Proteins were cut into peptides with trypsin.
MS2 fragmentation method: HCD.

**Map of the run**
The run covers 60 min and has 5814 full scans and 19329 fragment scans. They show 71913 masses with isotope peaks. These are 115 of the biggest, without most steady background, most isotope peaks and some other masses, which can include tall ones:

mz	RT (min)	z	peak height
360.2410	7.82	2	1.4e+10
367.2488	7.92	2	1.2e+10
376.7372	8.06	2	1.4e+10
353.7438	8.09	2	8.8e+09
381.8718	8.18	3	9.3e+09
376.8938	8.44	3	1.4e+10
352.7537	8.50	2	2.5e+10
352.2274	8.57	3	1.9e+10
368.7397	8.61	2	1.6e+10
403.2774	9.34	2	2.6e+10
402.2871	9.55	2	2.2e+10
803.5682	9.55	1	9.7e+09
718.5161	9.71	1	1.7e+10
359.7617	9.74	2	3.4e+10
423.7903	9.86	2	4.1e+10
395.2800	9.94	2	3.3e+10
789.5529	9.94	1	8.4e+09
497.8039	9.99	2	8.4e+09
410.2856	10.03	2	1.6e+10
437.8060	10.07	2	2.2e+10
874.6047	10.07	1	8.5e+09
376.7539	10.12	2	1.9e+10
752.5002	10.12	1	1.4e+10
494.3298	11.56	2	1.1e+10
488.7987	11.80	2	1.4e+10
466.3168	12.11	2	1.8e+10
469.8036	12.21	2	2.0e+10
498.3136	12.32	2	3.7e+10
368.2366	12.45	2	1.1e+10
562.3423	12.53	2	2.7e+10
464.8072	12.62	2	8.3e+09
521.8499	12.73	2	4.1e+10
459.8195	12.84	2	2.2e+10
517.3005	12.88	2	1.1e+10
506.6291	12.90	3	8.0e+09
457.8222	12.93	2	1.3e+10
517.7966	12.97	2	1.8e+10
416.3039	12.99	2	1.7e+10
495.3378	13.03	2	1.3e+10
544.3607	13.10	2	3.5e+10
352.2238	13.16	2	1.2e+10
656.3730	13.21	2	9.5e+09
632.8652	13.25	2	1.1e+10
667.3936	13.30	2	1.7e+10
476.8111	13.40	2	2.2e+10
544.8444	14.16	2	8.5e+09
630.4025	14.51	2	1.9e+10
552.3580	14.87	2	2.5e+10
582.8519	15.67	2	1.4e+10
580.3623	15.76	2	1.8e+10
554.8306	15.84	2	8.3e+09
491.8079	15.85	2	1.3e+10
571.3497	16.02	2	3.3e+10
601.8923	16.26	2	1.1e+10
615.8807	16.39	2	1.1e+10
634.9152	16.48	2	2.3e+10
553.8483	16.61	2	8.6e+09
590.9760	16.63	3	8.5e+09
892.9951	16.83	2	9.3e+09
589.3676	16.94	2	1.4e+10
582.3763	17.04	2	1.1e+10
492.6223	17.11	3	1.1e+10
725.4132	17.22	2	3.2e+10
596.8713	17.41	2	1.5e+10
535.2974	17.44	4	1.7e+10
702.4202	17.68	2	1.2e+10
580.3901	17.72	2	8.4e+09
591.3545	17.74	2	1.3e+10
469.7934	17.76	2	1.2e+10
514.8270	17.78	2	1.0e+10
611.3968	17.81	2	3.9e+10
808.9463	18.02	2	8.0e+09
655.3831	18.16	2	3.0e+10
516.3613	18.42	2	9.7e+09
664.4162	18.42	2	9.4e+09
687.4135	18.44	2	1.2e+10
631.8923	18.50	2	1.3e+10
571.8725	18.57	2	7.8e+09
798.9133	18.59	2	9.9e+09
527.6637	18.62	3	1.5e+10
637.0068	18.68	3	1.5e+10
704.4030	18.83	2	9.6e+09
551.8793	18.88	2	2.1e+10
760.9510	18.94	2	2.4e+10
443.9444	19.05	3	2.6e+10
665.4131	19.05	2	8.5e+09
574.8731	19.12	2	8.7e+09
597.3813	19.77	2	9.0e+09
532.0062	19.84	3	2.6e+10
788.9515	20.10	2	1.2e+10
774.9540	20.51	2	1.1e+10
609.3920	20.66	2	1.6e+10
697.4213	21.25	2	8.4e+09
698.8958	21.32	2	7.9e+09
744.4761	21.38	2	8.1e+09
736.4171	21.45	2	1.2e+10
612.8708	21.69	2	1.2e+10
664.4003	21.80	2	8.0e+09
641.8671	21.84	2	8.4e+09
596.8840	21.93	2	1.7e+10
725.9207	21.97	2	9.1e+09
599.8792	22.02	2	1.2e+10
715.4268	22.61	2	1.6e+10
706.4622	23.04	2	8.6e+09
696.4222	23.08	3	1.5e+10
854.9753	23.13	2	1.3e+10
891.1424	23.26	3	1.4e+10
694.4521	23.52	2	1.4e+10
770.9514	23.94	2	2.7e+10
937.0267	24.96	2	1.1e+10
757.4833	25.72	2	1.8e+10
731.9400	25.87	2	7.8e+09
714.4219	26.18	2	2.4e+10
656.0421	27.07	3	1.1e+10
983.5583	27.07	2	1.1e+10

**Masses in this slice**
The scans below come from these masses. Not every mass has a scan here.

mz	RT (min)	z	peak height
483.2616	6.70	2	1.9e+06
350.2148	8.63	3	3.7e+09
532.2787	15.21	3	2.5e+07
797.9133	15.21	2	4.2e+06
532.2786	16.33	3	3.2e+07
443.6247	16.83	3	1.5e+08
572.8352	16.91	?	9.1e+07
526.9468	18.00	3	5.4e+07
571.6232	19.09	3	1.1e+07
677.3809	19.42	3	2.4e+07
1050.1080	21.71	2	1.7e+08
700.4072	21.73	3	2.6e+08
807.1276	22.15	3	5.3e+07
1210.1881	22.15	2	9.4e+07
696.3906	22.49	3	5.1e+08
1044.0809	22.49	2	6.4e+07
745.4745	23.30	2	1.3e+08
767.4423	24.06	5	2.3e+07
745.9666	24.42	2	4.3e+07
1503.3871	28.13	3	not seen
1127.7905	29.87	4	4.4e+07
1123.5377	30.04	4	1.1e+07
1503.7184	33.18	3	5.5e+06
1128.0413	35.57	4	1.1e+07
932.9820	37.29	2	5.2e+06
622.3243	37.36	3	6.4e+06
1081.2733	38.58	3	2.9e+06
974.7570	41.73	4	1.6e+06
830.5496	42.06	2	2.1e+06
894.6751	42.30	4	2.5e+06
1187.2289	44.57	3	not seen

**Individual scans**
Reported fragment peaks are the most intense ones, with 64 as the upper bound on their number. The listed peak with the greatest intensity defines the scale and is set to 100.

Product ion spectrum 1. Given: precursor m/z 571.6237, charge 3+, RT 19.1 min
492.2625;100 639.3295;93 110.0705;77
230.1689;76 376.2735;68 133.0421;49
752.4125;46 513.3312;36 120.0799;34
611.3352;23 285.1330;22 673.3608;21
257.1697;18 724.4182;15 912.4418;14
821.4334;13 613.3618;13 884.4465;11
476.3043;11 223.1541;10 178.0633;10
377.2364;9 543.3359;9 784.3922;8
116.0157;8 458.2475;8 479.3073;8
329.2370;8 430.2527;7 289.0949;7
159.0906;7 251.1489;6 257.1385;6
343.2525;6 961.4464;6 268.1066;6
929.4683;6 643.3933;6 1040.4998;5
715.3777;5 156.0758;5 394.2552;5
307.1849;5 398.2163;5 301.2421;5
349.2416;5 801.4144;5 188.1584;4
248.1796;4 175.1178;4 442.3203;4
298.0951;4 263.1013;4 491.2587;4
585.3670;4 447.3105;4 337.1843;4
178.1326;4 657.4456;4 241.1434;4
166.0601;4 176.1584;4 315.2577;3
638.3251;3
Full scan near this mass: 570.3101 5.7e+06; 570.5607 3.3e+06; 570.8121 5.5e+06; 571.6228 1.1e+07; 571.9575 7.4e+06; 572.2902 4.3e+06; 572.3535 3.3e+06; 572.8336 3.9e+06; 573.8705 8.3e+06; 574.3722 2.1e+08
Ions assigned: imm. H at 110.0705; imm. F at 120.0799; imm. C(cam) at 133.0421; intact tag at 230.1689; y2++ at 257.1697; internal DF at 263.1013; internal C[Carbamidomethyl]Q at 289.0949; internal C[Carbamidomethyl]H at 298.0951; y3++ at 337.1843; a1 at 349.2416; y1 at 376.2735; b1 at 377.2364; b2 at 492.2625; y2 at 513.3312; a3 at 611.3352; b3 at 639.3295; y3 at 673.3608; a4 at 724.4182; b4 at 752.4125; y4-NH3 at 784.3922; y4 at 801.4144; a5 at 884.4465; b5 at 912.4418; y5 at 961.4464; b6 at 1040.4998
What it could be: {"[TMT6plex]-FDFLC[Carbamidomethyl]QC[Carbamidomethyl]HK[TMT6plex]": "very strong"}

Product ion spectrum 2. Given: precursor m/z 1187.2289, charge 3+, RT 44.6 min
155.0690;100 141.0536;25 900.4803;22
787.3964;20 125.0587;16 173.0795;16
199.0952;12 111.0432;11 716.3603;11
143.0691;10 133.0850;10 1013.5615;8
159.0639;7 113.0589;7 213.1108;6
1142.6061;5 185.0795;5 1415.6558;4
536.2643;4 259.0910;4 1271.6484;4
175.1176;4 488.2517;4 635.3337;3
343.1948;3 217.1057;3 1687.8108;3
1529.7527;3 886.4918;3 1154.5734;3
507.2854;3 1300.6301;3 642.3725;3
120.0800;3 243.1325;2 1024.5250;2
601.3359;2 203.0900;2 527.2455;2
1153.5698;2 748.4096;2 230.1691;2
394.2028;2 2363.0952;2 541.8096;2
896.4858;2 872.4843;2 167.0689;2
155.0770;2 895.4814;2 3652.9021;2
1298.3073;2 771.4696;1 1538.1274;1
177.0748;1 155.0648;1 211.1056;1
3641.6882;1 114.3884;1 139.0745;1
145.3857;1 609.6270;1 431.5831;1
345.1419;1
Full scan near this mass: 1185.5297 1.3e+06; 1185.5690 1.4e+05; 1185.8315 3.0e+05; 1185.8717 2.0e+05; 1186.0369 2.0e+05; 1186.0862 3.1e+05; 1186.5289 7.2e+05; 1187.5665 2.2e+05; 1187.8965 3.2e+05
Ions assigned: imm. F at 120.0800; y1 at 175.1176; intact tag at 230.1691; b2 at 488.2517; y4 at 536.2643; b3 at 601.3359; y5 at 635.3337; b4 at 716.3603; y6 at 748.4096; b5 at 787.3964; a6 at 872.4843; y7 at 895.4814; y7 M+1 at 896.4858; b6 at 900.4803; b7 at 1013.5615; y8 at 1024.5250; b8 at 1142.6061; y9 at 1153.5698; y9 M+1 at 1154.5734; b9 at 1271.6484; y10 at 1300.6301; y11 at 1415.6558
What it could be: {"[TMT6plex]-EELDAIIEEVDEDGSGTIDFEEFLVMMVR": "very strong"}

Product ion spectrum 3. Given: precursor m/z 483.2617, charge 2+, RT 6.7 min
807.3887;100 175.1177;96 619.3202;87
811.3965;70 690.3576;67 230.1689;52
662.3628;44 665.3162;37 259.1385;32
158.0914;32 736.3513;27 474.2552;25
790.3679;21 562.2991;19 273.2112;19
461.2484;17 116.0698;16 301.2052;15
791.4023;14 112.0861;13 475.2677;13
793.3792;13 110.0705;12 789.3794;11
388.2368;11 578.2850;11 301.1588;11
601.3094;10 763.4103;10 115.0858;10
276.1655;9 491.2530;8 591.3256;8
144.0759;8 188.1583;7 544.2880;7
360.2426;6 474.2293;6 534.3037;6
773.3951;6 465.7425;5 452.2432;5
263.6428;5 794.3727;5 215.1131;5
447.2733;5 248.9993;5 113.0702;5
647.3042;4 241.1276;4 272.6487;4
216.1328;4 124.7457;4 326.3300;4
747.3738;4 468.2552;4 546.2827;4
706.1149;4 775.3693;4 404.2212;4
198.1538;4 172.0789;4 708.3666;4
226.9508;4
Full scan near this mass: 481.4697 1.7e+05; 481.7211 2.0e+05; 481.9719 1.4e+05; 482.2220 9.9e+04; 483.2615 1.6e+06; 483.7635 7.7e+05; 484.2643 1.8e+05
Ions assigned: imm. R-NH3 at 112.0861; y1-NH3 at 158.0914; y1 at 175.1177; intact tag at 230.1689; y2-NH3 at 259.1385; a1 at 273.2112; y2 at 276.1655; b1 at 301.2052; a2 at 360.2426; b2 at 388.2368; y4 at 404.2212; a3 at 447.2733; y5-NH3 at 474.2293; precursor-H2O++ at 474.2552; b3 at 475.2677; y5 at 491.2530; a4 at 534.3037; b4-H2O at 544.2880; b4 at 562.2991; y6 at 578.2850; a5 at 591.3256; b5-H2O at 601.3094; b5 at 619.3202; y7-H2O at 647.3042; a6 at 662.3628; y7 at 665.3162; b6 at 690.3576; a7 at 763.4103; b7-H2O at 773.3951; b7 at 791.4023
What it could be: {"[TMT6plex]-ASSSGATR": "very strong"}

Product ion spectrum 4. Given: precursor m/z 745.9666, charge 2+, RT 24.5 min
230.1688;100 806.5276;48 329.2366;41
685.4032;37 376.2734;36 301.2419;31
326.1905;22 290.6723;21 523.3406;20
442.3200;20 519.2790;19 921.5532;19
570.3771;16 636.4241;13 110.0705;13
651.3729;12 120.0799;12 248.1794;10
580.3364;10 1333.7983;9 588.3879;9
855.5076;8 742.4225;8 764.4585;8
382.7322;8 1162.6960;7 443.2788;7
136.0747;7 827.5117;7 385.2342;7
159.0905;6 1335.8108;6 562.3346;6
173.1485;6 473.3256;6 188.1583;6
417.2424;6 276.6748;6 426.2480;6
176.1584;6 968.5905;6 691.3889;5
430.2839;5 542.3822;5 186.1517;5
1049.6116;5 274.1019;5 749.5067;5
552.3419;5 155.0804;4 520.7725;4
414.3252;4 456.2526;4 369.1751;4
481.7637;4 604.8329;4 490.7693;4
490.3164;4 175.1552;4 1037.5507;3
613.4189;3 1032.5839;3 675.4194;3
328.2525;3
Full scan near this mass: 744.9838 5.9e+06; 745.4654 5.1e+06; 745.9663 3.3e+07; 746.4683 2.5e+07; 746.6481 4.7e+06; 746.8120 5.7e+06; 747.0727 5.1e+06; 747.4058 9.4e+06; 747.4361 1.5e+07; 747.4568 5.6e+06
Ions assigned: imm. F at 120.0799; intact tag at 230.1688; a1 at 301.2419; b1 at 329.2366; y1 at 376.2734; a2 at 414.3252; b2 at 442.3200; y2 at 523.3406; a3 at 542.3822; b3 at 570.3771; y3 at 636.4241; b4 at 685.4032; b5 at 742.4225; y4 at 749.5067; y5 at 806.5276; a6 at 827.5117; b6 at 855.5076; y6 at 921.5532; b7 at 968.5905; y7-NH3 at 1032.5839; y7 at 1049.6116; y8 at 1162.6960
What it could be: {"[TMT6plex]-VLQN[Deamidated]GLLFK[TMT6plex]": "strong"}

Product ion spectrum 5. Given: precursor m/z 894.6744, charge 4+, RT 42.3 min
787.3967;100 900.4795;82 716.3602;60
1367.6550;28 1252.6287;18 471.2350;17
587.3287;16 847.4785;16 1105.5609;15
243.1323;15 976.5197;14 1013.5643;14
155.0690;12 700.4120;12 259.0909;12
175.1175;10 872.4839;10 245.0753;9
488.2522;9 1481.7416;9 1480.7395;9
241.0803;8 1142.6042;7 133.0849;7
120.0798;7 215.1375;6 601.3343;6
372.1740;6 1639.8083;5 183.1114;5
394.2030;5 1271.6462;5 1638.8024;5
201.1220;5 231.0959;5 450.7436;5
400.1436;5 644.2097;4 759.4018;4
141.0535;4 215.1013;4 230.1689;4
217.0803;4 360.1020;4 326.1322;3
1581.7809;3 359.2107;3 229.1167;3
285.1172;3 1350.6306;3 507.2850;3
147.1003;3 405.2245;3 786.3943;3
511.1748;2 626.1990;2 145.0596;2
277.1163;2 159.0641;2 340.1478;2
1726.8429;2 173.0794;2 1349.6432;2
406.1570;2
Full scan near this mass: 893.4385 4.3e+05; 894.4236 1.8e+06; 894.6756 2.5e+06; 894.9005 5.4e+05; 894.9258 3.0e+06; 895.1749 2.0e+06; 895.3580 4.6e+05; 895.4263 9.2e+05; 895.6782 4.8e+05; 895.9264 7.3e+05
Against scan 2, the neutral mass is about 16.00 Da heavier. The peaks in common include scan 2's b3, b4, b5, b6, b7, b8, b9 and y1.
Ions assigned: imm. F at 120.0798; internal GS at 145.0596; y1 at 175.1175; internal LD-CO at 201.1220; internal VD at 215.1013; internal TI at 215.1375; internal DE-CO at 217.0803; internal LD at 229.1167; intact tag at 230.1689; internal EE-CO at 231.0959; internal EE-H2O at 241.0803; internal EL at 243.1323; internal DE at 245.0753; internal EE at 259.0909; internal FE at 277.1163; b1 at 359.2107; internal DED at 360.1020; internal IEE at 372.1740; y3 at 405.2245; internal FEE at 406.1570; b2 at 488.2522; y5-CH4SO at 587.3287; b3 at 601.3343; y6-CH4SO at 700.4120; b4 at 716.3602; a5 at 759.4018; b5 at 787.3967; y7-CH4SO at 847.4785; a6 at 872.4839; b6 at 900.4795; y8-CH4SO at 976.5197; b7 at 1013.5643; y9-CH4SO at 1105.5609; b8 at 1142.6042; y10-CH4SO at 1252.6287; b9 at 1271.6462; y11-CH4SO at 1367.6550; y12-CH4SO at 1480.7395; y12-CH4SO M+1 at 1481.7416; y13-CH4SO at 1581.7809; y14-CH4SO at 1638.8024; y14-CH4SO M+1 at 1639.8083
What it could be: {"[TMT6plex]-EELDAIIEEVDEDGSGTIDFEEFLVM[Oxidation]MVR": "strong", "[TMT6plex]-EELDAIIEEVDEDGSGTIDFEEFLVMM[Oxidation]VR": "very weak"}
Positional isomers that this scan does not fully resolve.

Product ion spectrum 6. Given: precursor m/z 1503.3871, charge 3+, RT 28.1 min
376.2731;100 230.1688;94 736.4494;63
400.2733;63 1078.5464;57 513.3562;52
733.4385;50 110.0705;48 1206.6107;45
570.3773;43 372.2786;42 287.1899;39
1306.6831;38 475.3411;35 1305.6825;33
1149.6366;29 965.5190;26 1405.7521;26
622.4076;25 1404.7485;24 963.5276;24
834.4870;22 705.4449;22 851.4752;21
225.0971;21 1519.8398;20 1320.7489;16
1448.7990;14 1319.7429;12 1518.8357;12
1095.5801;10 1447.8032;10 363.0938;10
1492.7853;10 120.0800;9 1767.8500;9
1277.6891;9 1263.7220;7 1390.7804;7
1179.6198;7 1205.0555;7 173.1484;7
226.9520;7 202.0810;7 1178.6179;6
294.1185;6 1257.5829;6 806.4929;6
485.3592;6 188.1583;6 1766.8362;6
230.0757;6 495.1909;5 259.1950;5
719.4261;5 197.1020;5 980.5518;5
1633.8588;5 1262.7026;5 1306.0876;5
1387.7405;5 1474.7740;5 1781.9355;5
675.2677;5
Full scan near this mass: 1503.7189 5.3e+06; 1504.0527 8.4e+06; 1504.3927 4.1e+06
Ions assigned: imm. H at 110.0705; imm. F at 120.0800; internal SH-CO at 197.1020; internal NS at 202.0810; internal SH at 225.0971; internal ND at 230.0757; intact tag at 230.1688; a1 at 259.1950; b1 at 287.1899; internal SC[Carbamidomethyl]D at 363.0938; a2 at 372.2786; y1 at 376.2731; b2 at 400.2733; y2 at 475.3411; a3 at 485.3592; b3 at 513.3562; b4 at 570.3773; y3 at 622.4076; a5 at 705.4449; y4-NH3 at 719.4261; b5 at 733.4385; y4 at 736.4494; a6 at 806.4929; b6 at 834.4870; y5 at 851.4752; b7 at 963.5276; y6 at 965.5190; b8 at 1078.5464; y8 at 1149.6366; a9 at 1178.6179; a9 M+1 at 1179.6198; b9 at 1206.6107; a10 at 1277.6891; b10 at 1305.6825; b10 M+1 at 1306.6831; y10 at 1319.7429; y10 M+1 at 1320.7489; y11 at 1390.7804; b11 at 1404.7485; b11 M+1 at 1405.7521; y12 at 1447.8032; y12 M+1 at 1448.7990; y13 at 1518.8357; y13 M+1 at 1519.8398; y14 at 1633.8588; b14 at 1766.8362; b14 M+1 at 1767.8500
What it could be: {"[TMT6plex]-GILGYTEDQVVSC[Carbamidomethyl]DFNSNSHSSTFDAGAGIALNDNFVK[TMT6plex]": "very strong"}

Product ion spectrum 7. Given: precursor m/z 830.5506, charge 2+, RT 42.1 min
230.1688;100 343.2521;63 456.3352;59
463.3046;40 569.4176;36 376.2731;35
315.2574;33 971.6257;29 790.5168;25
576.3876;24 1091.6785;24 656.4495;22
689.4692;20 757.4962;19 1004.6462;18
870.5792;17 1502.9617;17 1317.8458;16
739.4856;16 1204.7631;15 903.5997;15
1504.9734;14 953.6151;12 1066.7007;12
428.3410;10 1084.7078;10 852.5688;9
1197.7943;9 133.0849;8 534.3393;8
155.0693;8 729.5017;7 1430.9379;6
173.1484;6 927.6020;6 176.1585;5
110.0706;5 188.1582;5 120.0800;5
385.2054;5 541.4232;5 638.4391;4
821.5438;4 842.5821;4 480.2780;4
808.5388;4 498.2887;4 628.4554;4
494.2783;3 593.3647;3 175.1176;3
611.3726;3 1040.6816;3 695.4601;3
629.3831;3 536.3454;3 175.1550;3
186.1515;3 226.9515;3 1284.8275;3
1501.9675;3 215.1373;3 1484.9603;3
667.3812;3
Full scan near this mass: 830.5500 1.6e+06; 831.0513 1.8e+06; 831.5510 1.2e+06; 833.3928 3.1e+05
Ions assigned: internal TL at 215.1373; intact tag at 230.1688; a1 at 315.2574; b1 at 343.2521; y1 at 376.2731; a2 at 428.3410; b2 at 456.3352; y2 at 463.3046; a3 at 541.4232; b3 at 569.4176; y3 at 576.3876; a4 at 628.4554; b4-H2O at 638.4391; b4 at 656.4495; y4 at 689.4692; a5 at 729.5017; b5-H2O at 739.4856; b5 at 757.4962; y5 at 790.5168; precursor-H2O++ at 821.5438; a6 at 842.5821; b6-H2O at 852.5688; b6 at 870.5792; y6 at 903.5997; b7-H2O at 953.6151; b7 at 971.6257; y7 at 1004.6462; b8-H2O at 1066.7007; b8 at 1084.7078; y8 at 1091.6785; b9 at 1197.7943; y9 at 1204.7631; b10 at 1284.8275; y10 at 1317.8458
What it could be: {"[TMT6plex]-LLLSTLTLLSK[TMT6plex]": "very strong"}

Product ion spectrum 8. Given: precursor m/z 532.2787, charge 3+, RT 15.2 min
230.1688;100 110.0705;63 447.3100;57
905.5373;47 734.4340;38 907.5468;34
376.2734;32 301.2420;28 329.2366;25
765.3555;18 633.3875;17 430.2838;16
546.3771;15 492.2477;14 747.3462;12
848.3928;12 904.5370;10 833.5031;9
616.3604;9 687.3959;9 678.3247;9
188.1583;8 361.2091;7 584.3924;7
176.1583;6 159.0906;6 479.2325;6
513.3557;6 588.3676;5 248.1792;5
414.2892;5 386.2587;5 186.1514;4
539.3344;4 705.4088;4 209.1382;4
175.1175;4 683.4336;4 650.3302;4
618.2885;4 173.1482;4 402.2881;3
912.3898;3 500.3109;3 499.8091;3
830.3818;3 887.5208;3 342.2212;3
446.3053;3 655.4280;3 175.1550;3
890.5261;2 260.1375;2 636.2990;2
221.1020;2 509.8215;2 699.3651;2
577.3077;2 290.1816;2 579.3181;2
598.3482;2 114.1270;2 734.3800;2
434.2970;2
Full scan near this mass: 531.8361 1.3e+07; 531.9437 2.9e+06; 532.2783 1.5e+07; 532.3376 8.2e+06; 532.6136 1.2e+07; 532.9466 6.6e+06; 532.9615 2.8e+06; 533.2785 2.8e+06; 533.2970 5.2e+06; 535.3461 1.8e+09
Ions assigned: imm. H at 110.0705; imm. W at 159.0906; intact tag at 230.1688; y4++ at 342.2212; b1 at 361.2091; y1 at 376.2734; y2-NH3 at 430.2838; y2 at 447.3100; b2 at 492.2477; y3 at 546.3771; a3 at 650.3302; b3 at 678.3247; y4 at 683.4336; b4-H2O at 747.3462; b4 at 765.3555; b5-CH4SO at 848.3928; b5 at 912.3898
What it could be: {"[TMT6plex]-MMWSM[Oxidation]HVAK[TMT6plex]": "very strong"}
Another precursor seems to contribute: [TMT6plex]-IAVAAQNC[Carbamidomethyl]YK[TMT6plex] (3+), giving b2 at 414.2892; b3 at 513.3557; y2 at 539.3344; b4 at 584.3924; b5 at 655.4280; y3 at 699.3651

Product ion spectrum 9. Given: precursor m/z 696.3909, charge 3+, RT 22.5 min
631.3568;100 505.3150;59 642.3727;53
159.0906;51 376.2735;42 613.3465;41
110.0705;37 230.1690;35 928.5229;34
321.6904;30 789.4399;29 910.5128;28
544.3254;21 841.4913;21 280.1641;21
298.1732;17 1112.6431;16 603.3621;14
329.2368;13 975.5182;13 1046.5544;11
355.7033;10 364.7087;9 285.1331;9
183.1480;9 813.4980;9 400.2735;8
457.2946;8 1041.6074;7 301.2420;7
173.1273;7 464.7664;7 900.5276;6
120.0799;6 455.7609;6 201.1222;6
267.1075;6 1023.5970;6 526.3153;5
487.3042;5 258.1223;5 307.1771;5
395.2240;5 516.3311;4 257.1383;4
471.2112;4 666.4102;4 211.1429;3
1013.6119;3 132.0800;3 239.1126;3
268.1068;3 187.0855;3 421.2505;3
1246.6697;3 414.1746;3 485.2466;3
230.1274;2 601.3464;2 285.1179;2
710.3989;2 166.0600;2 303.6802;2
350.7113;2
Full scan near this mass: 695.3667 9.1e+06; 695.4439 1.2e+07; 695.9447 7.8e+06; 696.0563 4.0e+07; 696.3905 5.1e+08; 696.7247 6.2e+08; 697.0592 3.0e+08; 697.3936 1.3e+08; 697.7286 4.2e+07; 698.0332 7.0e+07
Ions assigned: imm. H at 110.0705; imm. F at 120.0799; imm. W at 159.0906; internal IS-CO at 173.1273; internal PI-CO at 183.1480; internal IS at 201.1222; internal PI at 211.1429; internal AW-CO at 230.1274; intact tag at 230.1690; internal HE-CO at 239.1126; internal FH-CO at 257.1383; internal AW at 258.1223; internal HE at 267.1075; internal SPI-H2O at 280.1641; internal FH at 285.1331; internal SPI at 298.1732; a1 at 301.2420; y3++ at 321.6904; b1 at 329.2368; y1 at 376.2735; y4++ at 395.2240; b2 at 400.2735; internal FHE at 414.1746; b3 at 457.2946; internal WFH at 471.2112; y2-H2O at 487.3042; y2 at 505.3150; a4 at 516.3311; b4-H2O at 526.3153; b4 at 544.3254; a5 at 603.3621; b5-H2O at 613.3465; b5 at 631.3568; y3 at 642.3727; b6-H2O at 710.3989; y4 at 789.4399; a7 at 813.4980; b7 at 841.4913; a8 at 900.5276; b8-H2O at 910.5128; b8 at 928.5229; y5 at 975.5182; a9 at 1013.6119; b9-H2O at 1023.5970; b9 at 1041.6074; y6 at 1046.5544; b10 at 1112.6431; y8 at 1246.6697
What it could be: {"[TMT6plex]-VAGSSPISIAWFHEK[TMT6plex]": "very strong"}

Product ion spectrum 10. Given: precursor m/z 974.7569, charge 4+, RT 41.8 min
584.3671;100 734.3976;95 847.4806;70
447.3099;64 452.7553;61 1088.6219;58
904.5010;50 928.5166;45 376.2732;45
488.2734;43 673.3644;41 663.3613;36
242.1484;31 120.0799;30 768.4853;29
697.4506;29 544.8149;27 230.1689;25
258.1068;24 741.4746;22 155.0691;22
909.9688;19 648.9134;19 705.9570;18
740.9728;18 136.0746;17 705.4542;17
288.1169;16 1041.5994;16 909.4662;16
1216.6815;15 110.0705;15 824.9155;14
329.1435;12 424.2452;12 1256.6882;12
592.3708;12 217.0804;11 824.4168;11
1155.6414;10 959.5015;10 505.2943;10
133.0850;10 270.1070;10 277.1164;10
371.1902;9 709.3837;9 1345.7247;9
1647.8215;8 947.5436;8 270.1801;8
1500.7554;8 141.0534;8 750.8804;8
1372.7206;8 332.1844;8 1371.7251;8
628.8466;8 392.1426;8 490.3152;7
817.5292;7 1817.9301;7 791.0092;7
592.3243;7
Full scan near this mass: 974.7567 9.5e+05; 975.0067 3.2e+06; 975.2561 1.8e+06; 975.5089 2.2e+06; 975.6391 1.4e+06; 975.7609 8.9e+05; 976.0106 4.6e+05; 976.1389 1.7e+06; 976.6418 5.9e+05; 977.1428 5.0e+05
Ions assigned: imm. H at 110.0705; imm. F at 120.0799; imm. Y at 136.0746; internal SE at 217.0804; intact tag at 230.1689; internal LQ at 242.1484; internal QE at 258.1068; internal EAS-H2O at 270.1070; internal LVG at 270.1801; internal FE at 277.1164; internal EAS at 288.1169; internal QEA at 329.1435; internal LQE at 371.1902; y1 at 376.2732; internal FED at 392.1426; y2 at 447.3099; b2 at 505.2943; y3 at 584.3671; b3 at 592.3243; y9++ at 628.8466; b4 at 663.3613; y4 at 697.4506; b5 at 734.3976; y11++ at 750.8804; y5 at 768.4853; y12++ at 824.4168; y12++ M+1 at 824.9155; b6 at 847.4806; b7 at 904.5010; y14++ at 909.4662; y14++ M+1 at 909.9688; y6 at 928.5166; y7 at 1041.5994; b9 at 1088.6219; y8 at 1155.6414; b10 at 1216.6815; y9 at 1256.6882; b11 at 1345.7247; y10 at 1371.7251; y10 M+1 at 1372.7206; y11 at 1500.7554; y12 at 1647.8215; y14 at 1817.9301
What it could be: {"[TMT6plex]-FQSAAIGALQEASEAYLVGLFEDTNLC[Carbamidomethyl]AIHAK[TMT6plex]": "very strong"}

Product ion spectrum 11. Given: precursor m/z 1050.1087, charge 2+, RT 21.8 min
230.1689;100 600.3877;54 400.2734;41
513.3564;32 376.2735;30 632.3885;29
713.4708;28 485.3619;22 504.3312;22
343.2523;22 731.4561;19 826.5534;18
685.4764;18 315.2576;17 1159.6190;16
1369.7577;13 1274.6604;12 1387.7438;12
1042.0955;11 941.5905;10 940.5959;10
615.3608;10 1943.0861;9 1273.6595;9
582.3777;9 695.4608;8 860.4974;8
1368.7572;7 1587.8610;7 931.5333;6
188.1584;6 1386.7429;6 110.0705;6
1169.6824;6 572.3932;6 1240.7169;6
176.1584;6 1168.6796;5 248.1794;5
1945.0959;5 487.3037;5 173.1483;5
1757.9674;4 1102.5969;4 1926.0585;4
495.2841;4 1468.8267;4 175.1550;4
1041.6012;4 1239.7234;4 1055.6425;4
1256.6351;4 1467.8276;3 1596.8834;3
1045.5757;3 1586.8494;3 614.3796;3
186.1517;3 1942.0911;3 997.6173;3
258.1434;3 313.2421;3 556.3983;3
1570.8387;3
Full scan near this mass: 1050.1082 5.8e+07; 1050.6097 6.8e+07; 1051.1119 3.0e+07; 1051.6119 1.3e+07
Ions assigned: intact tag at 230.1689; internal GIS at 258.1434; a1 at 315.2576; b1 at 343.2523; y1 at 376.2735; b2 at 400.2734; a3 at 485.3619; y2-NH3 at 487.3037; y2 at 504.3312; b3 at 513.3564; a4 at 572.3932; b4-H2O at 582.3777; b4 at 600.3877; y3-H2O at 614.3796; y3-NH3 at 615.3608; y3 at 632.3885; a5 at 685.4764; b5-H2O at 695.4608; b5 at 713.4708; y4 at 731.4561; b6 at 826.5534; y5 at 860.4974; y6 at 931.5333; b7 at 940.5959; b8 at 997.6173; precursor-NH3++ at 1041.6012; y7 at 1045.5757; y8 at 1102.5969; y9 at 1159.6190; b10 at 1168.6796; b10 M+1 at 1169.6824; b11 at 1239.7234; y10-NH3 at 1256.6351; y10 at 1273.6595; y10 M+1 at 1274.6604; b12 at 1368.7572; y11 at 1386.7429; b13 at 1467.8276; b13 M+1 at 1468.8267; y13 at 1586.8494
What it could be: {"[TMT6plex]-LGISILNGGNAEVQQK[TMT6plex]": "very strong"}

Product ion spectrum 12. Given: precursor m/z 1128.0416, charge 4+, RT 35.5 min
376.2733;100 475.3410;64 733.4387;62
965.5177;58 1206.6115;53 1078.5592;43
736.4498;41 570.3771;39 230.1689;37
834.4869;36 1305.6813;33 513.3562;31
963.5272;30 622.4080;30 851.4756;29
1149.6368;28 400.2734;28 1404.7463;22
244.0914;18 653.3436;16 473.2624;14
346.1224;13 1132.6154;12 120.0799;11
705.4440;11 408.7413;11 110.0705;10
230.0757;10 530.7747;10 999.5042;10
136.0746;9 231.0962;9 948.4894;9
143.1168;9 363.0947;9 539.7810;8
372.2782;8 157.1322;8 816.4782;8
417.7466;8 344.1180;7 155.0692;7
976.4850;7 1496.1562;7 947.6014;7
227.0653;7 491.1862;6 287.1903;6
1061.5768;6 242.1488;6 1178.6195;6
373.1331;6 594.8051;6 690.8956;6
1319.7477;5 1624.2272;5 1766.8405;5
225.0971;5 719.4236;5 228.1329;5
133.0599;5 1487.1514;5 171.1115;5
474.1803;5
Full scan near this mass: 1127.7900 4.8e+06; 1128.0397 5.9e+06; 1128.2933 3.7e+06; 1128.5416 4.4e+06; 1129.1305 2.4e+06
Ions assigned: imm. H at 110.0705; imm. F at 120.0799; imm. Y at 136.0746; internal LG-CO at 143.1168; internal LG at 171.1115; internal SH at 225.0971; internal QV at 228.1329; internal ND at 230.0757; intact tag at 230.1689; internal TE at 231.0962; internal AGI at 242.1488; internal DQ at 244.0914; b1 at 287.1903; internal NDN at 344.1180; internal TED at 346.1224; internal SC[Carbamidomethyl]D at 363.0947; a2 at 372.2782; internal EDQ at 373.1331; y1 at 376.2733; b2 at 400.2734; internal TEDQ at 474.1803; y2 at 475.3410; internal NDNF at 491.1862; b3 at 513.3562; b4 at 570.3771; y3 at 622.4080; a5 at 705.4440; y4-NH3 at 719.4236; b5 at 733.4387; y4 at 736.4498; b6-H2O at 816.4782; b6 at 834.4869; y5 at 851.4756; y6-NH3 at 948.4894; b7 at 963.5272; y6 at 965.5177; y7-NH3 at 1061.5768; b8 at 1078.5592; y8-NH3 at 1132.6154; y8 at 1149.6368; a9 at 1178.6195; b9 at 1206.6115; b10 at 1305.6813; y10 at 1319.7477; b11 at 1404.7463; b25-NH3++ at 1487.1514; b14 at 1766.8405
What it could be: {"[TMT6plex]-GILGYTEDQVVSC[Carbamidomethyl]DFNSNSHSSTFDAGAGIALNDNFVK[TMT6plex] as its M+1 isotope": "moderate"}

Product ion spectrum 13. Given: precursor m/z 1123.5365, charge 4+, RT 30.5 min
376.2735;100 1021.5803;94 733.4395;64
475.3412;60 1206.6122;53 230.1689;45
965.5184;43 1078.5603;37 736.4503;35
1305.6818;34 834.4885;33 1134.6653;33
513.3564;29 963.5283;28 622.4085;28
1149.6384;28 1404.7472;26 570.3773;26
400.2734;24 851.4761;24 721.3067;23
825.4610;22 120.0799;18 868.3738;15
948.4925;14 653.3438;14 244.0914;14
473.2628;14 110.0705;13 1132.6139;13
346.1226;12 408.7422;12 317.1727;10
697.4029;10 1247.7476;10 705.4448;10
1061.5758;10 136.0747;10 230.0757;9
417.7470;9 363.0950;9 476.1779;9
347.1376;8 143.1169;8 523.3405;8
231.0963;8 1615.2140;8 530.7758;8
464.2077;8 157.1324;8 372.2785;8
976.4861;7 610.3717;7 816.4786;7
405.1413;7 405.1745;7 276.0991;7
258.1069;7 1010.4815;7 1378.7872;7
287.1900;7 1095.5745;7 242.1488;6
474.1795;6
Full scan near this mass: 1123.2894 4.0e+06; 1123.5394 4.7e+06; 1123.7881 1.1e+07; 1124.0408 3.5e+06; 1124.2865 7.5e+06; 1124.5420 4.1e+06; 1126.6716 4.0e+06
Ions assigned: imm. H at 110.0705; imm. F at 120.0799; imm. Y at 136.0747; internal ND at 230.0757; intact tag at 230.1689; internal TE at 231.0963; internal AGI at 242.1488; internal DQ at 244.0914; b1 at 287.1900; internal TED at 346.1226; internal VSC[Carbamidomethyl] at 347.1376; internal SC[Carbamidomethyl]D at 363.0950; a2 at 372.2785; y1 at 376.2735; b2 at 400.2734; internal TEDQ at 474.1795; y2 at 475.3412; b3 at 513.3564; b4 at 570.3773; y3 at 622.4085; a5 at 705.4448; b5 at 733.4395; y4 at 736.4503; b6-H2O at 816.4786; b6 at 834.4885; y5 at 851.4761; y6-NH3 at 948.4925; b7 at 963.5283; y6 at 965.5184; y17-NH3++ at 976.4861; y7-NH3 at 1061.5758; b8 at 1078.5603; y8-NH3 at 1132.6139; y8 at 1149.6384; b9 at 1206.6122; b10 at 1305.6818; b11 at 1404.7472; b29++ at 1615.2140
What it could be: {"[TMT6plex]-GILGYTEDQVVSC[Carbamidomethyl]DFNSN[Ammonia-loss]SHSSTFDAGAGIALNDNFVK[TMT6plex]": "very weak", "[TMT6plex]-GILGYTEDQVVSC[Carbamidomethyl]DFN[Ammonia-loss]SNSHSSTFDAGAGIALNDNFVK[TMT6plex]": "very weak"}
Positional isomers that this scan does not fully resolve.

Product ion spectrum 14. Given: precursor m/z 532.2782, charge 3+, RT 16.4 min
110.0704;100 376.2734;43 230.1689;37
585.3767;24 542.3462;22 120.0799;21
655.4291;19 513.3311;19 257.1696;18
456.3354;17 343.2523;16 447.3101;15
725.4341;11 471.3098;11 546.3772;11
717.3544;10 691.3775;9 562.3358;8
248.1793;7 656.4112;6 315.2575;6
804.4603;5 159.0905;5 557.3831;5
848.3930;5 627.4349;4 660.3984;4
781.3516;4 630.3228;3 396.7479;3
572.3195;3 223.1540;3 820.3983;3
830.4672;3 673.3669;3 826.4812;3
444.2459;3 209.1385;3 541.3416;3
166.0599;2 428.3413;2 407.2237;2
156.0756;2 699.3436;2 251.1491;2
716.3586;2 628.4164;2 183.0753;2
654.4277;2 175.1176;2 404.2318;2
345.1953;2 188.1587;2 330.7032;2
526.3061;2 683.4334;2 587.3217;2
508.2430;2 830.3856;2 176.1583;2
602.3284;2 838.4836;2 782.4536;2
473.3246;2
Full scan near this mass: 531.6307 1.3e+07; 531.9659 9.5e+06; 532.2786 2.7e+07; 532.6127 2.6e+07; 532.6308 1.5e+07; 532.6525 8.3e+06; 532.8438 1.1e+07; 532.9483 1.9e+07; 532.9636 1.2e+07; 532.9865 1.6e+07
The same precursor as scan 8. A modification may sit on another residue here, which would move the fragments between the two sites. Recurring here: scan 8's y1, y2, y3 and y4.
Ions assigned: imm. H at 110.0704; imm. W at 159.0905; intact tag at 230.1689; y1 at 376.2734; b2-CH4SO at 444.2459; y2 at 447.3101; b2 at 508.2430; y3 at 546.3772; b3-CH4SO at 630.3228; y4 at 683.4334; b4-CH4SO at 717.3544; b4 at 781.3516; b5-CH4SO at 848.3930
What it could be: {"[TMT6plex]-M[Oxidation]MWSMHVAK[TMT6plex]": "weak", "[TMT6plex]-MM[Oxidation]WSMHVAK[TMT6plex]": "very weak"}
Positional isomers that this scan does not fully resolve.
Another precursor seems to contribute: [TMT6plex]-LQAIHLEGEK[TMT6plex] (3+), giving b2 at 471.3098; b3 at 542.3462; y3 at 562.3358; b4 at 655.4291; y4 at 691.3775; y5 at 804.4603

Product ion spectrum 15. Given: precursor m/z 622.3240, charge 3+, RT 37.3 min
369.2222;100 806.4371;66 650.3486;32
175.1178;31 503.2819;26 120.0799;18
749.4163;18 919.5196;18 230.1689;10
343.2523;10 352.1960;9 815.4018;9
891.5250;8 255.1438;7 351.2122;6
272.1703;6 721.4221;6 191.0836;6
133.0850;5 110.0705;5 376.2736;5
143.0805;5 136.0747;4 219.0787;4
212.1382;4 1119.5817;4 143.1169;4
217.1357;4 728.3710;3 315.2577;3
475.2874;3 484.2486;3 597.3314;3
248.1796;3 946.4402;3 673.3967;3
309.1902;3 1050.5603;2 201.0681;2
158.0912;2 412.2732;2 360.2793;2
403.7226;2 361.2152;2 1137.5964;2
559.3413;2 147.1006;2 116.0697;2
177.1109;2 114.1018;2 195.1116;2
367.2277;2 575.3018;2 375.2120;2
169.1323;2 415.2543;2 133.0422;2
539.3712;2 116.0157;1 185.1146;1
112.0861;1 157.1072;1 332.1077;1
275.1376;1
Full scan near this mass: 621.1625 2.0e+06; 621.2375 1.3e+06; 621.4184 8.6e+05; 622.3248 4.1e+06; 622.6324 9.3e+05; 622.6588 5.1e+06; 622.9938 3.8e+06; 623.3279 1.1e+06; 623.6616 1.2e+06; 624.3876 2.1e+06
Ions assigned: imm. R-NH3 at 112.0861; imm. F at 120.0799; imm. C(cam) at 133.0422; y1-H2O at 157.1072; y1-NH3 at 158.0912; y1 at 175.1178; y3++ at 185.1146; internal MS-CO at 191.0836; internal PP at 195.1116; internal MS-H2O at 201.0681; internal MS at 219.0787; intact tag at 230.1689; y2-NH3 at 255.1438; y2 at 272.1703; a1 at 315.2577; b1 at 343.2523; y3-H2O at 351.2122; y3-NH3 at 352.1960; y3 at 369.2222; a2 at 475.2874; y4 at 484.2486; b2 at 503.2819; y5 at 597.3314; b3 at 650.3486; a4 at 721.4221; y6 at 728.3710; b4 at 749.4163; b5 at 806.4371; y7 at 815.4018; a6 at 891.5250; b6 at 919.5196; y8 at 946.4402; b7 at 1050.5603; b8-H2O at 1119.5817; b8 at 1137.5964
What it could be: {"[TMT6plex]-LC[Carbamidomethyl]FVGLMSMIDPPR": "very strong"}

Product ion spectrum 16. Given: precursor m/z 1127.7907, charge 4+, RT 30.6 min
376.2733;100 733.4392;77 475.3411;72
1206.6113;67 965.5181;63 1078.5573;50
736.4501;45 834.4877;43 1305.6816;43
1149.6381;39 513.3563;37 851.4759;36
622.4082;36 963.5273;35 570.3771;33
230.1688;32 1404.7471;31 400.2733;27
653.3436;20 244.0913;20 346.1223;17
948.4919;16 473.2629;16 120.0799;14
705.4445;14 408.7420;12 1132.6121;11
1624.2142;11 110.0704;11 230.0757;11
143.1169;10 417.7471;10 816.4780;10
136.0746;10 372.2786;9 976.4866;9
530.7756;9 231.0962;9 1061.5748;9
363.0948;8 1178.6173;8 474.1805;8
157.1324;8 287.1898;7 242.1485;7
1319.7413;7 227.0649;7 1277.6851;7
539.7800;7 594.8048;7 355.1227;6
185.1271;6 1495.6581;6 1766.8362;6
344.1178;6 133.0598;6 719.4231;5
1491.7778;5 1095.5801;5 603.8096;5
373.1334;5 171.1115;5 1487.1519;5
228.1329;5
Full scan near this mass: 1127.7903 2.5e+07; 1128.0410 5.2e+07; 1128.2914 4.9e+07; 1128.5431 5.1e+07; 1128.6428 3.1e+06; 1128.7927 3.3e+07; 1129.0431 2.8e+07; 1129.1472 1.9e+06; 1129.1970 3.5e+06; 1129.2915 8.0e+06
The same neutral mass as scan 6, in a different charge state, but 2 min later. Shared peaks include scan 6's y1, y2, y3, y4, y5, y6, y8 and y10.
Ions assigned: imm. H at 110.0704; imm. F at 120.0799; imm. Y at 136.0746; internal LG-CO at 143.1169; internal IA-CO at 157.1324; internal LG at 171.1115; internal IA at 185.1271; internal QV at 228.1329; internal ND at 230.0757; intact tag at 230.1688; internal TE at 231.0962; internal AGI at 242.1485; internal DQ at 244.0913; b1 at 287.1898; internal NDN at 344.1178; internal TED at 346.1223; internal EDQ-H2O at 355.1227; internal SC[Carbamidomethyl]D at 363.0948; a2 at 372.2786; internal EDQ at 373.1334; y1 at 376.2733; b2 at 400.2733; internal TEDQ at 474.1805; y2 at 475.3411; b3 at 513.3563; b4 at 570.3771; y3 at 622.4082; a5 at 705.4445; y4-NH3 at 719.4231; b5 at 733.4392; y4 at 736.4501; b6-H2O at 816.4780; b6 at 834.4877; y5 at 851.4759; y6-NH3 at 948.4919; b7 at 963.5273; y6 at 965.5181; y17-NH3++ at 976.4866; y7-NH3 at 1061.5748; b8 at 1078.5573; y8-NH3 at 1132.6121; y8 at 1149.6381; a9 at 1178.6173; b9 at 1206.6113; a10 at 1277.6851; b10 at 1305.6816; y10 at 1319.7413; b11 at 1404.7471; b25-NH3++ at 1487.1519; b12 at 1491.7778; b25++ at 1495.6581; b14 at 1766.8362
What it could be: {"[TMT6plex]-GILGYTEDQVVSC[Carbamidomethyl]DFNSNSHSSTFDAGAGIALNDNFVK[TMT6plex]": "very strong"}

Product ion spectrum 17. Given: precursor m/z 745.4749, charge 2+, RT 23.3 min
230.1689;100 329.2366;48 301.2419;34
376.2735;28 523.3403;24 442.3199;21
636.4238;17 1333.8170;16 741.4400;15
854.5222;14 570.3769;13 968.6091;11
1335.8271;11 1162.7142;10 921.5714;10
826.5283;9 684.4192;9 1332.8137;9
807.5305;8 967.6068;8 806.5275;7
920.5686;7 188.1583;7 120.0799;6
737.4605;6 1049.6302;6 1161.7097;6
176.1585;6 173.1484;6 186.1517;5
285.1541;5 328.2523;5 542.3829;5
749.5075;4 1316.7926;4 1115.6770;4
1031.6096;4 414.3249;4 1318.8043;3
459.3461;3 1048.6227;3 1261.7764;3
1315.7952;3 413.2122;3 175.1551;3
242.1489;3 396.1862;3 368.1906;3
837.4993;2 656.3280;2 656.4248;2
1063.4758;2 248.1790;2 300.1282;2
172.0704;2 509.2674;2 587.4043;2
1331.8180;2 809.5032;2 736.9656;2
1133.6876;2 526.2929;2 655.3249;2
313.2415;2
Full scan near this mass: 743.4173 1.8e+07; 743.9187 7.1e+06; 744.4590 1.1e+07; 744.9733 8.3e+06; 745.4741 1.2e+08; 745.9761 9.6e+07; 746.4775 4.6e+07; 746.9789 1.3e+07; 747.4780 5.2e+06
Relative to scan 4, this peptide measures about 0.98 Da lighter. Shared peaks include that scan's b1, b2, b3, y1, y2, y3, y4 and y5. Moved by the same mass: scan 4's b4 to 684.4192, b5 to 741.4400, b6 to 854.5222, b7 to 967.6068, y6 to 920.5686.
Ions assigned: imm. F at 120.0799; internal NG at 172.0704; intact tag at 230.1689; internal LQ at 242.1489; internal NGL at 285.1541; internal QNG at 300.1282; a1 at 301.2419; b1 at 329.2366; y1 at 376.2735; internal LQNG at 413.2122; a2 at 414.3249; b2 at 442.3199; y2 at 523.3403; a3 at 542.3829; b3 at 570.3769; y3 at 636.4238; a4 at 656.4248; b4 at 684.4192; precursor-NH3++ at 736.9656; b5 at 741.4400; y4 at 749.5075; y5 at 806.5275; a6 at 826.5283; b6-NH3 at 837.4993; b6 at 854.5222; y6 at 920.5686; b7 at 967.6068; y7-NH3 at 1031.6096; y7 at 1048.6227; y8 at 1161.7097
What it could be: {"[TMT6plex]-VLQNGLLFK[TMT6plex]": "strong", "[TMT6plex]-VIQNGILFK[TMT6plex]": "very weak"}
Leucine and isoleucine cannot be told apart here.

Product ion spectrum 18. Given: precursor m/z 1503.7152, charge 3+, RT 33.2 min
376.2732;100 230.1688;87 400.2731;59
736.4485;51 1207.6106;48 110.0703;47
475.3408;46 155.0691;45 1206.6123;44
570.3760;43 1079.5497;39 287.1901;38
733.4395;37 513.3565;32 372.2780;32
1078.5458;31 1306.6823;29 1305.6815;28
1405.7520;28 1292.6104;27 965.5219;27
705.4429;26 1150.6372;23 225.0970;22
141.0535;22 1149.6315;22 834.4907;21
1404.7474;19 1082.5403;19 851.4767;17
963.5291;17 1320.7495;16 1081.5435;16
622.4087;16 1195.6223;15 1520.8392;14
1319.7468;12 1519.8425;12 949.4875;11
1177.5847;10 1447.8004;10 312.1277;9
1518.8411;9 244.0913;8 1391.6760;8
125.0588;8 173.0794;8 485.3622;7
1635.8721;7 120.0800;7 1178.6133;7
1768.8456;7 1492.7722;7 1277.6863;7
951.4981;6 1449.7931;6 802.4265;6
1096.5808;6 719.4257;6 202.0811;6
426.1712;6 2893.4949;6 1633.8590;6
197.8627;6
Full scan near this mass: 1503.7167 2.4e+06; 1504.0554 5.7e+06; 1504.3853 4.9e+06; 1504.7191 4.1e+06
Ions assigned: imm. H at 110.0703; imm. F at 120.0800; internal NS at 202.0811; internal SH at 225.0970; intact tag at 230.1688; internal DQ at 244.0913; b1 at 287.1901; internal SHS at 312.1277; a2 at 372.2780; y1 at 376.2732; b2 at 400.2731; y2 at 475.3408; a3 at 485.3622; b3 at 513.3565; b4 at 570.3760; y3 at 622.4087; a5 at 705.4429; y4-NH3 at 719.4257; b5 at 733.4395; y4 at 736.4485; b6 at 834.4907; y5 at 851.4767; b7 at 963.5291; y6 at 965.5219; b8 at 1078.5458; b8 M+1 at 1079.5497; y8 at 1149.6315; y8 M+1 at 1150.6372; a9 at 1178.6133; b9 at 1206.6123; b9 M+1 at 1207.6106; a10 at 1277.6863; b10 at 1305.6815; b10 M+1 at 1306.6823; y10 at 1319.7468; y10 M+1 at 1320.7495; b11 at 1404.7474; b11 M+1 at 1405.7520; y12 at 1447.8004; y13 at 1518.8411; y13 M+1 at 1519.8425; y13 M+2 at 1520.8392; y14 at 1633.8590
What it could be: {"[TMT6plex]-GILGYTEDQVVSC[Carbamidomethyl]DFNSN[Deamidated]SHSSTFDAGAGIALNDNFVK[TMT6plex]": "very weak", "[TMT6plex]-GILGYTEDQVVSC[Carbamidomethyl]DFN[Deamidated]SNSHSSTFDAGAGIALNDNFVK[TMT6plex]": "very weak", "[TMT6plex]-GILGYTEDQVVSC[Carbamidomethyl]DFNSNSHSSTFDAGAGIALNDNFVK[TMT6plex] as its M+1 isotope": "very weak"}

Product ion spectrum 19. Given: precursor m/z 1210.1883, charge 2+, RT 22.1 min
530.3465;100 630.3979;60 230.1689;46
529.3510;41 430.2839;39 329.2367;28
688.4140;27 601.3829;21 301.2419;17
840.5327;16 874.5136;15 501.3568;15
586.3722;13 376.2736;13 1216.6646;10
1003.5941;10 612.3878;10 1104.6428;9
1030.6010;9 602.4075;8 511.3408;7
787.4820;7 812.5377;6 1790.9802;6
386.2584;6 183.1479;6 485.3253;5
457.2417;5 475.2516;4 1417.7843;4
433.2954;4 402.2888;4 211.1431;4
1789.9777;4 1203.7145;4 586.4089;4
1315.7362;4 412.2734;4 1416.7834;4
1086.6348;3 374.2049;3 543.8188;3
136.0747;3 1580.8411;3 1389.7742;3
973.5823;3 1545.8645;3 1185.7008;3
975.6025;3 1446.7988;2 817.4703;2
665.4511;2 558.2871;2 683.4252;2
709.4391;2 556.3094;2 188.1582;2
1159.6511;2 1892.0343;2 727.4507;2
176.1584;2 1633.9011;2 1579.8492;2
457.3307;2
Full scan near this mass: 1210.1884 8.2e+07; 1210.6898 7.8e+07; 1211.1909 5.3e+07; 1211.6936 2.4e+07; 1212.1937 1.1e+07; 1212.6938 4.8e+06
Ions assigned: imm. Y at 136.0747; internal PI-CO at 183.1479; internal PI at 211.1431; intact tag at 230.1689; a1 at 301.2419; b1 at 329.2367; internal PIY at 374.2049; y1 at 376.2736; a2 at 402.2888; b2-H2O at 412.2734; b2 at 430.2839; y2 at 433.2954; internal TPIY at 475.2516; a3 at 501.3568; b3-H2O at 511.3408; b3 at 529.3510; y3 at 530.3465; y4 at 601.3829; a4 at 602.4075; b4-H2O at 612.3878; b4 at 630.3979; y5 at 688.4140; b5-H2O at 709.4391; b5 at 727.4507; y6 at 787.4820; a6 at 812.5377; b6 at 840.5327; y7 at 874.5136; y8 at 973.5823; a7 at 975.6025; b7 at 1003.5941; y9 at 1030.6010; b8-H2O at 1086.6348; b8 at 1104.6428; y10 at 1159.6511; b9-H2O at 1185.7008; b9 at 1203.7145; y11 at 1216.6646; y12 at 1315.7362; b11 at 1389.7742; y13 at 1416.7834; y13 M+1 at 1417.7843; b12 at 1446.7988; b13 at 1545.8645; y14 at 1579.8492; y14 M+1 at 1580.8411; y16 at 1789.9777; y16 M+1 at 1790.9802
What it could be: {"[TMT6plex]-VTVTPIYTVGEGVSVSAPGK[TMT6plex]": "very strong"}

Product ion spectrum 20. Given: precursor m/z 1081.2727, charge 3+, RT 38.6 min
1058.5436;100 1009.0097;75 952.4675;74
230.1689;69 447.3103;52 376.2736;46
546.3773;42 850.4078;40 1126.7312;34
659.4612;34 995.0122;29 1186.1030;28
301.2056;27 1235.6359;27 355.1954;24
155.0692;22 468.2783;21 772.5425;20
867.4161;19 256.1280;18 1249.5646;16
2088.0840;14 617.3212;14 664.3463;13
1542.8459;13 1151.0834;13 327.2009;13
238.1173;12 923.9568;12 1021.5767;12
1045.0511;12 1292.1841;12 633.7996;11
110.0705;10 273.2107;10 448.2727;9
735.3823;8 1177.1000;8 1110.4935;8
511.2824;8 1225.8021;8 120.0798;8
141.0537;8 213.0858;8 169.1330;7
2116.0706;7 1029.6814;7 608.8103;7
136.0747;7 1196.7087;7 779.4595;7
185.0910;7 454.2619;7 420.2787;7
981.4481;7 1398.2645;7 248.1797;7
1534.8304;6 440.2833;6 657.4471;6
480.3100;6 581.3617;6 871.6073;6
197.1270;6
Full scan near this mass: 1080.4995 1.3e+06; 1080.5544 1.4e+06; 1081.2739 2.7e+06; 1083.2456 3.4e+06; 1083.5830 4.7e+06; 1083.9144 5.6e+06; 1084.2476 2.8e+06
Ions assigned: imm. F at 120.0798; internal VP-CO at 169.1330; internal PS at 185.0910; internal VP at 197.1270; intact tag at 230.1689; internal PSA-H2O at 238.1173; internal PSA at 256.1280; a1 at 273.2107; b1 at 301.2056; internal VPSA at 355.1954; y1 at 376.2736; a2 at 420.2787; y2 at 447.3103; b2 at 448.2727; internal PSAVL at 468.2783; y3 at 546.3773; internal PSAVLI at 581.3617; b9++ at 633.7996; y4 at 659.4612; b4 at 664.3463; b5 at 735.3823; y5 at 772.5425; b6 at 850.4078; b13++ at 867.4161; y6 at 871.6073; b14++ at 923.9568; b15++ at 952.4675; b7 at 981.4481; b16++ at 1009.0097; y8 at 1029.6814; b17++ at 1058.5436; b8 at 1110.4935; y9 at 1126.7312; b20-H2O++ at 1177.1000; b20++ at 1186.1030; y20++ at 1196.7087; y10 at 1225.8021; b21++ at 1235.6359; b9-NH3 at 1249.5646; b22++ at 1292.1841; b24++ at 1398.2645; a17 at 2088.0840; b17 at 2116.0706
What it could be: {"[TMT6plex]-AFSEADMERPLQELGLVPSAVLIVAK[TMT6plex]": "very strong"}

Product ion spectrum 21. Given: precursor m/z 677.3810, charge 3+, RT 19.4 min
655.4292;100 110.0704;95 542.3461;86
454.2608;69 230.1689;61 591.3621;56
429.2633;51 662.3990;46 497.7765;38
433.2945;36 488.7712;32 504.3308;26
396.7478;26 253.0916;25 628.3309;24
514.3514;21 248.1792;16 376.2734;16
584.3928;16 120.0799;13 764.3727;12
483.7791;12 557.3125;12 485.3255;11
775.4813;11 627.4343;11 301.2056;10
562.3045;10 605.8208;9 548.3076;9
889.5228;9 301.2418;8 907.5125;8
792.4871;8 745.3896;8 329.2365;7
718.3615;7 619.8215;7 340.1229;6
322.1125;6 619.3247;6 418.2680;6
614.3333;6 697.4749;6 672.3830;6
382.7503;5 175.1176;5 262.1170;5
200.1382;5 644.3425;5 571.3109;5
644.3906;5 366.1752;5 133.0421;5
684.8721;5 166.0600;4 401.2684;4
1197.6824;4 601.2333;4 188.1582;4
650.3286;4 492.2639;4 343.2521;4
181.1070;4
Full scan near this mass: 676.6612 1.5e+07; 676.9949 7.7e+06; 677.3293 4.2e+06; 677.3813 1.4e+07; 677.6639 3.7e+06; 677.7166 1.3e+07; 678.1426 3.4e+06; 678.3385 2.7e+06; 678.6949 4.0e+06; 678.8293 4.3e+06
Ions assigned: imm. H at 110.0704; imm. F at 120.0799; intact tag at 230.1689; internal HD at 253.0916; internal FN at 262.1170; b1 at 301.2056; internal HDS-H2O at 322.1125; internal HDS at 340.1229; internal IHD at 366.1752; y1 at 376.2734; b5++ at 396.7478; a2 at 401.2684; b2 at 429.2633; y2 at 433.2945; b6++ at 454.2608; b7-H2O++ at 488.7712; b7++ at 497.7765; y3 at 504.3308; a3 at 514.3514; b3 at 542.3461; b8-H2O++ at 562.3045; b8++ at 571.3109; y4 at 591.3621; b9-H2O++ at 619.3247; b9-H2O++ M+1 at 619.8215; a4 at 627.4343; b9++ at 628.3309; y5-H2O at 644.3906; b4 at 655.4292; y5 at 662.3990; b10++ at 684.8721; y6 at 775.4813; b5 at 792.4871; y7 at 889.5228; b6 at 907.5125
What it could be: {"[TMT6plex]-AQIIHDSFNLASAGK[TMT6plex]": "very strong"}

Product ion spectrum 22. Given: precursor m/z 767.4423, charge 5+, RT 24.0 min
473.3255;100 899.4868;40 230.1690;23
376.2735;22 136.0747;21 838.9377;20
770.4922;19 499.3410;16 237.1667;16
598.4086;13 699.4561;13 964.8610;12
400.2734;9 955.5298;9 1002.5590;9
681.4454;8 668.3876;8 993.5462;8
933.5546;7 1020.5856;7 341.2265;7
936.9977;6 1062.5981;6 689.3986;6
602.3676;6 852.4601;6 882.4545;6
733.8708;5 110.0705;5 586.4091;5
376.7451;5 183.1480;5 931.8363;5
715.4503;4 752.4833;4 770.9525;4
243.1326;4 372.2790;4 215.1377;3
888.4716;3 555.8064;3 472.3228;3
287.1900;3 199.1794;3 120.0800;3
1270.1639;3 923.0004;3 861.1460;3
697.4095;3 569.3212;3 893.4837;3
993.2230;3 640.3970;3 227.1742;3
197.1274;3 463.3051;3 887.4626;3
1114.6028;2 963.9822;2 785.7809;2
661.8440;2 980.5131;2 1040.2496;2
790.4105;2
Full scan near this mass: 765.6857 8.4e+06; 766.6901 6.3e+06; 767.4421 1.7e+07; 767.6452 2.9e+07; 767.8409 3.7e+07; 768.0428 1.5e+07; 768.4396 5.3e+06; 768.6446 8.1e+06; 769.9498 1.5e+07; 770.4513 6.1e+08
Ions assigned: imm. Y at 136.0747; internal PV at 197.1274; internal LL-CO at 199.1794; internal LE-CO at 215.1377; internal LL at 227.1742; intact tag at 230.1690; y2++ at 237.1667; internal LE at 243.1326; b1 at 287.1900; a2 at 372.2790; y1 at 376.2735; b2 at 400.2734; y2 at 473.3255; b3 at 499.3410; y3 at 586.4091; b4 at 598.4086; b5-H2O at 681.4454; b5 at 699.4561; y4 at 715.4503; b6-H2O at 752.4833; b6 at 770.4922; b19+++ at 785.7809; b21+++ at 861.1460; b22+++ at 899.4868; b23+++ at 931.8363; b7 at 933.5546; b24+++ at 964.8610; b25+++ at 1002.5590; b8 at 1020.5856; b26+++ at 1040.2496
What it could be: {"[TMT6plex]-GIVVTAYSPLGSPDRPSAK[TMT6plex]PEDPVLLEIPK[TMT6plex]": "very strong"}

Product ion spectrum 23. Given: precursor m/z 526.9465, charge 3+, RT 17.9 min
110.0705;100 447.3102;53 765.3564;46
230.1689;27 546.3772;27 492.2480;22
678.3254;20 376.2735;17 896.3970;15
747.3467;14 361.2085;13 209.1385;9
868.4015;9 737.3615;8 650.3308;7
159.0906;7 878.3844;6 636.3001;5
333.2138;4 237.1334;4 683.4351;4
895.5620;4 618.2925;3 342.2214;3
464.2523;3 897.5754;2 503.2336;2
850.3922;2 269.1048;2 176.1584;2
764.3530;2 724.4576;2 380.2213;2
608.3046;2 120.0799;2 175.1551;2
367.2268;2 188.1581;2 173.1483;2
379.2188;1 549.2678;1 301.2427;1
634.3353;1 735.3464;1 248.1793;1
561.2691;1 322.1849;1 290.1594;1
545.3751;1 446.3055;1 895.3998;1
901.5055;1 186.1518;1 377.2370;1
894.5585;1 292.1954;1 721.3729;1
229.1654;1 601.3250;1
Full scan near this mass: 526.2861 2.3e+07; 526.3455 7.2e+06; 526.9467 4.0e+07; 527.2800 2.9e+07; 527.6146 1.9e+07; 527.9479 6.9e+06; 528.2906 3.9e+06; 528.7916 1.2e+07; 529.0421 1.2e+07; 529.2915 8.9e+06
Relative to scan 8, this peptide measures about 16.00 Da lighter. Shared peaks include that scan's b2, b3, b4, y1, y2, y3, y4 and y4++. Moved by the same mass: that scan's b5 to 896.3970.
Ions assigned: imm. H at 110.0705; imm. W at 159.0906; internal HV-CO at 209.1385; intact tag at 230.1689; internal HV at 237.1334; internal MH at 269.1048; a1 at 333.2138; y4++ at 342.2214; b1 at 361.2085; y1 at 376.2735; y2 at 447.3102; a2 at 464.2523; b2 at 492.2480; y3 at 546.3772; a3 at 650.3308; b3 at 678.3254; y4 at 683.4351; a4 at 737.3615; b4-H2O at 747.3467; b4 at 765.3564; a5 at 868.4015; b5-H2O at 878.3844; b5 at 896.3970; y6 at 901.5055
What it could be: {"[TMT6plex]-MMWSMHVAK[TMT6plex]": "very strong"}

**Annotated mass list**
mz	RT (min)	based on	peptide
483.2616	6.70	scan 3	[TMT6plex]-ASSSGATR
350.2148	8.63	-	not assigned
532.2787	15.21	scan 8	[TMT6plex]-MMWSM[Oxidation]HVAK[TMT6plex]
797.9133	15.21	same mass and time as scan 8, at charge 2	[TMT6plex]-MMWSM[Oxidation]HVAK[TMT6plex]
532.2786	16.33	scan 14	[TMT6plex]-M[Oxidation]MWSMHVAK[TMT6plex] (site uncertain)
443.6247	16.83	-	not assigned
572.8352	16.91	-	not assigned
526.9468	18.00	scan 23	[TMT6plex]-MMWSMHVAK[TMT6plex]
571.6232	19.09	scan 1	[TMT6plex]-FDFLC[Carbamidomethyl]QC[Carbamidomethyl]HK[TMT6plex]
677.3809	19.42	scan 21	[TMT6plex]-AQIIHDSFNLASAGK[TMT6plex]
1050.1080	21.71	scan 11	[TMT6plex]-LGISILNGGNAEVQQK[TMT6plex]
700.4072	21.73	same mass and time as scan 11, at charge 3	[TMT6plex]-LGISILNGGNAEVQQK[TMT6plex]
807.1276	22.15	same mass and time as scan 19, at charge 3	[TMT6plex]-VTVTPIYTVGEGVSVSAPGK[TMT6plex]
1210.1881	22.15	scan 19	[TMT6plex]-VTVTPIYTVGEGVSVSAPGK[TMT6plex]
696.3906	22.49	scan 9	[TMT6plex]-VAGSSPISIAWFHEK[TMT6plex]
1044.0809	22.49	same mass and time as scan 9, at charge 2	[TMT6plex]-VAGSSPISIAWFHEK[TMT6plex]
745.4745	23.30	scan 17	[TMT6plex]-VLQNGLLFK[TMT6plex]
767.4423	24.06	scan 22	[TMT6plex]-GIVVTAYSPLGSPDRPSAK[TMT6plex]PEDPVLLEIPK[TMT6plex]
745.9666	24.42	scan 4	[TMT6plex]-VLQN[Deamidated]GLLFK[TMT6plex]
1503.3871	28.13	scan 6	[TMT6plex]-GILGYTEDQVVSC[Carbamidomethyl]DFNSNSHSSTFDAGAGIALNDNFVK[TMT6plex]
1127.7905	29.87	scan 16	[TMT6plex]-GILGYTEDQVVSC[Carbamidomethyl]DFNSNSHSSTFDAGAGIALNDNFVK[TMT6plex]
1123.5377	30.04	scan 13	[TMT6plex]-GILGYTEDQVVSC[Carbamidomethyl]DFNSN[Ammonia-loss]SHSSTFDAGAGIALNDNFVK[TMT6plex] (only a guess)
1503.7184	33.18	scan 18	[TMT6plex]-GILGYTEDQVVSC[Carbamidomethyl]DFNSN[Deamidated]SHSSTFDAGAGIALNDNFVK[TMT6plex] (modification uncertain)
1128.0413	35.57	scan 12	[TMT6plex]-GILGYTEDQVVSC[Carbamidomethyl]DFNSNSHSSTFDAGAGIALNDNFVK[TMT6plex] as its M+1 isotope (uncertain)
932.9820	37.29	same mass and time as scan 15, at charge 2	[TMT6plex]-LC[Carbamidomethyl]FVGLMSMIDPPR
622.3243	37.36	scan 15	[TMT6plex]-LC[Carbamidomethyl]FVGLMSMIDPPR
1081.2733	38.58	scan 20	[TMT6plex]-AFSEADMERPLQELGLVPSAVLIVAK[TMT6plex]
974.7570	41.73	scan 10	[TMT6plex]-FQSAAIGALQEASEAYLVGLFEDTNLC[Carbamidomethyl]AIHAK[TMT6plex]
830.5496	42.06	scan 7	[TMT6plex]-LLLSTLTLLSK[TMT6plex]
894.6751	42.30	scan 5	[TMT6plex]-EELDAIIEEVDEDGSGTIDFEEFLVM[Oxidation]MVR (site uncertain)
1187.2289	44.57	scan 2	[TMT6plex]-EELDAIIEEVDEDGSGTIDFEEFLVMMVR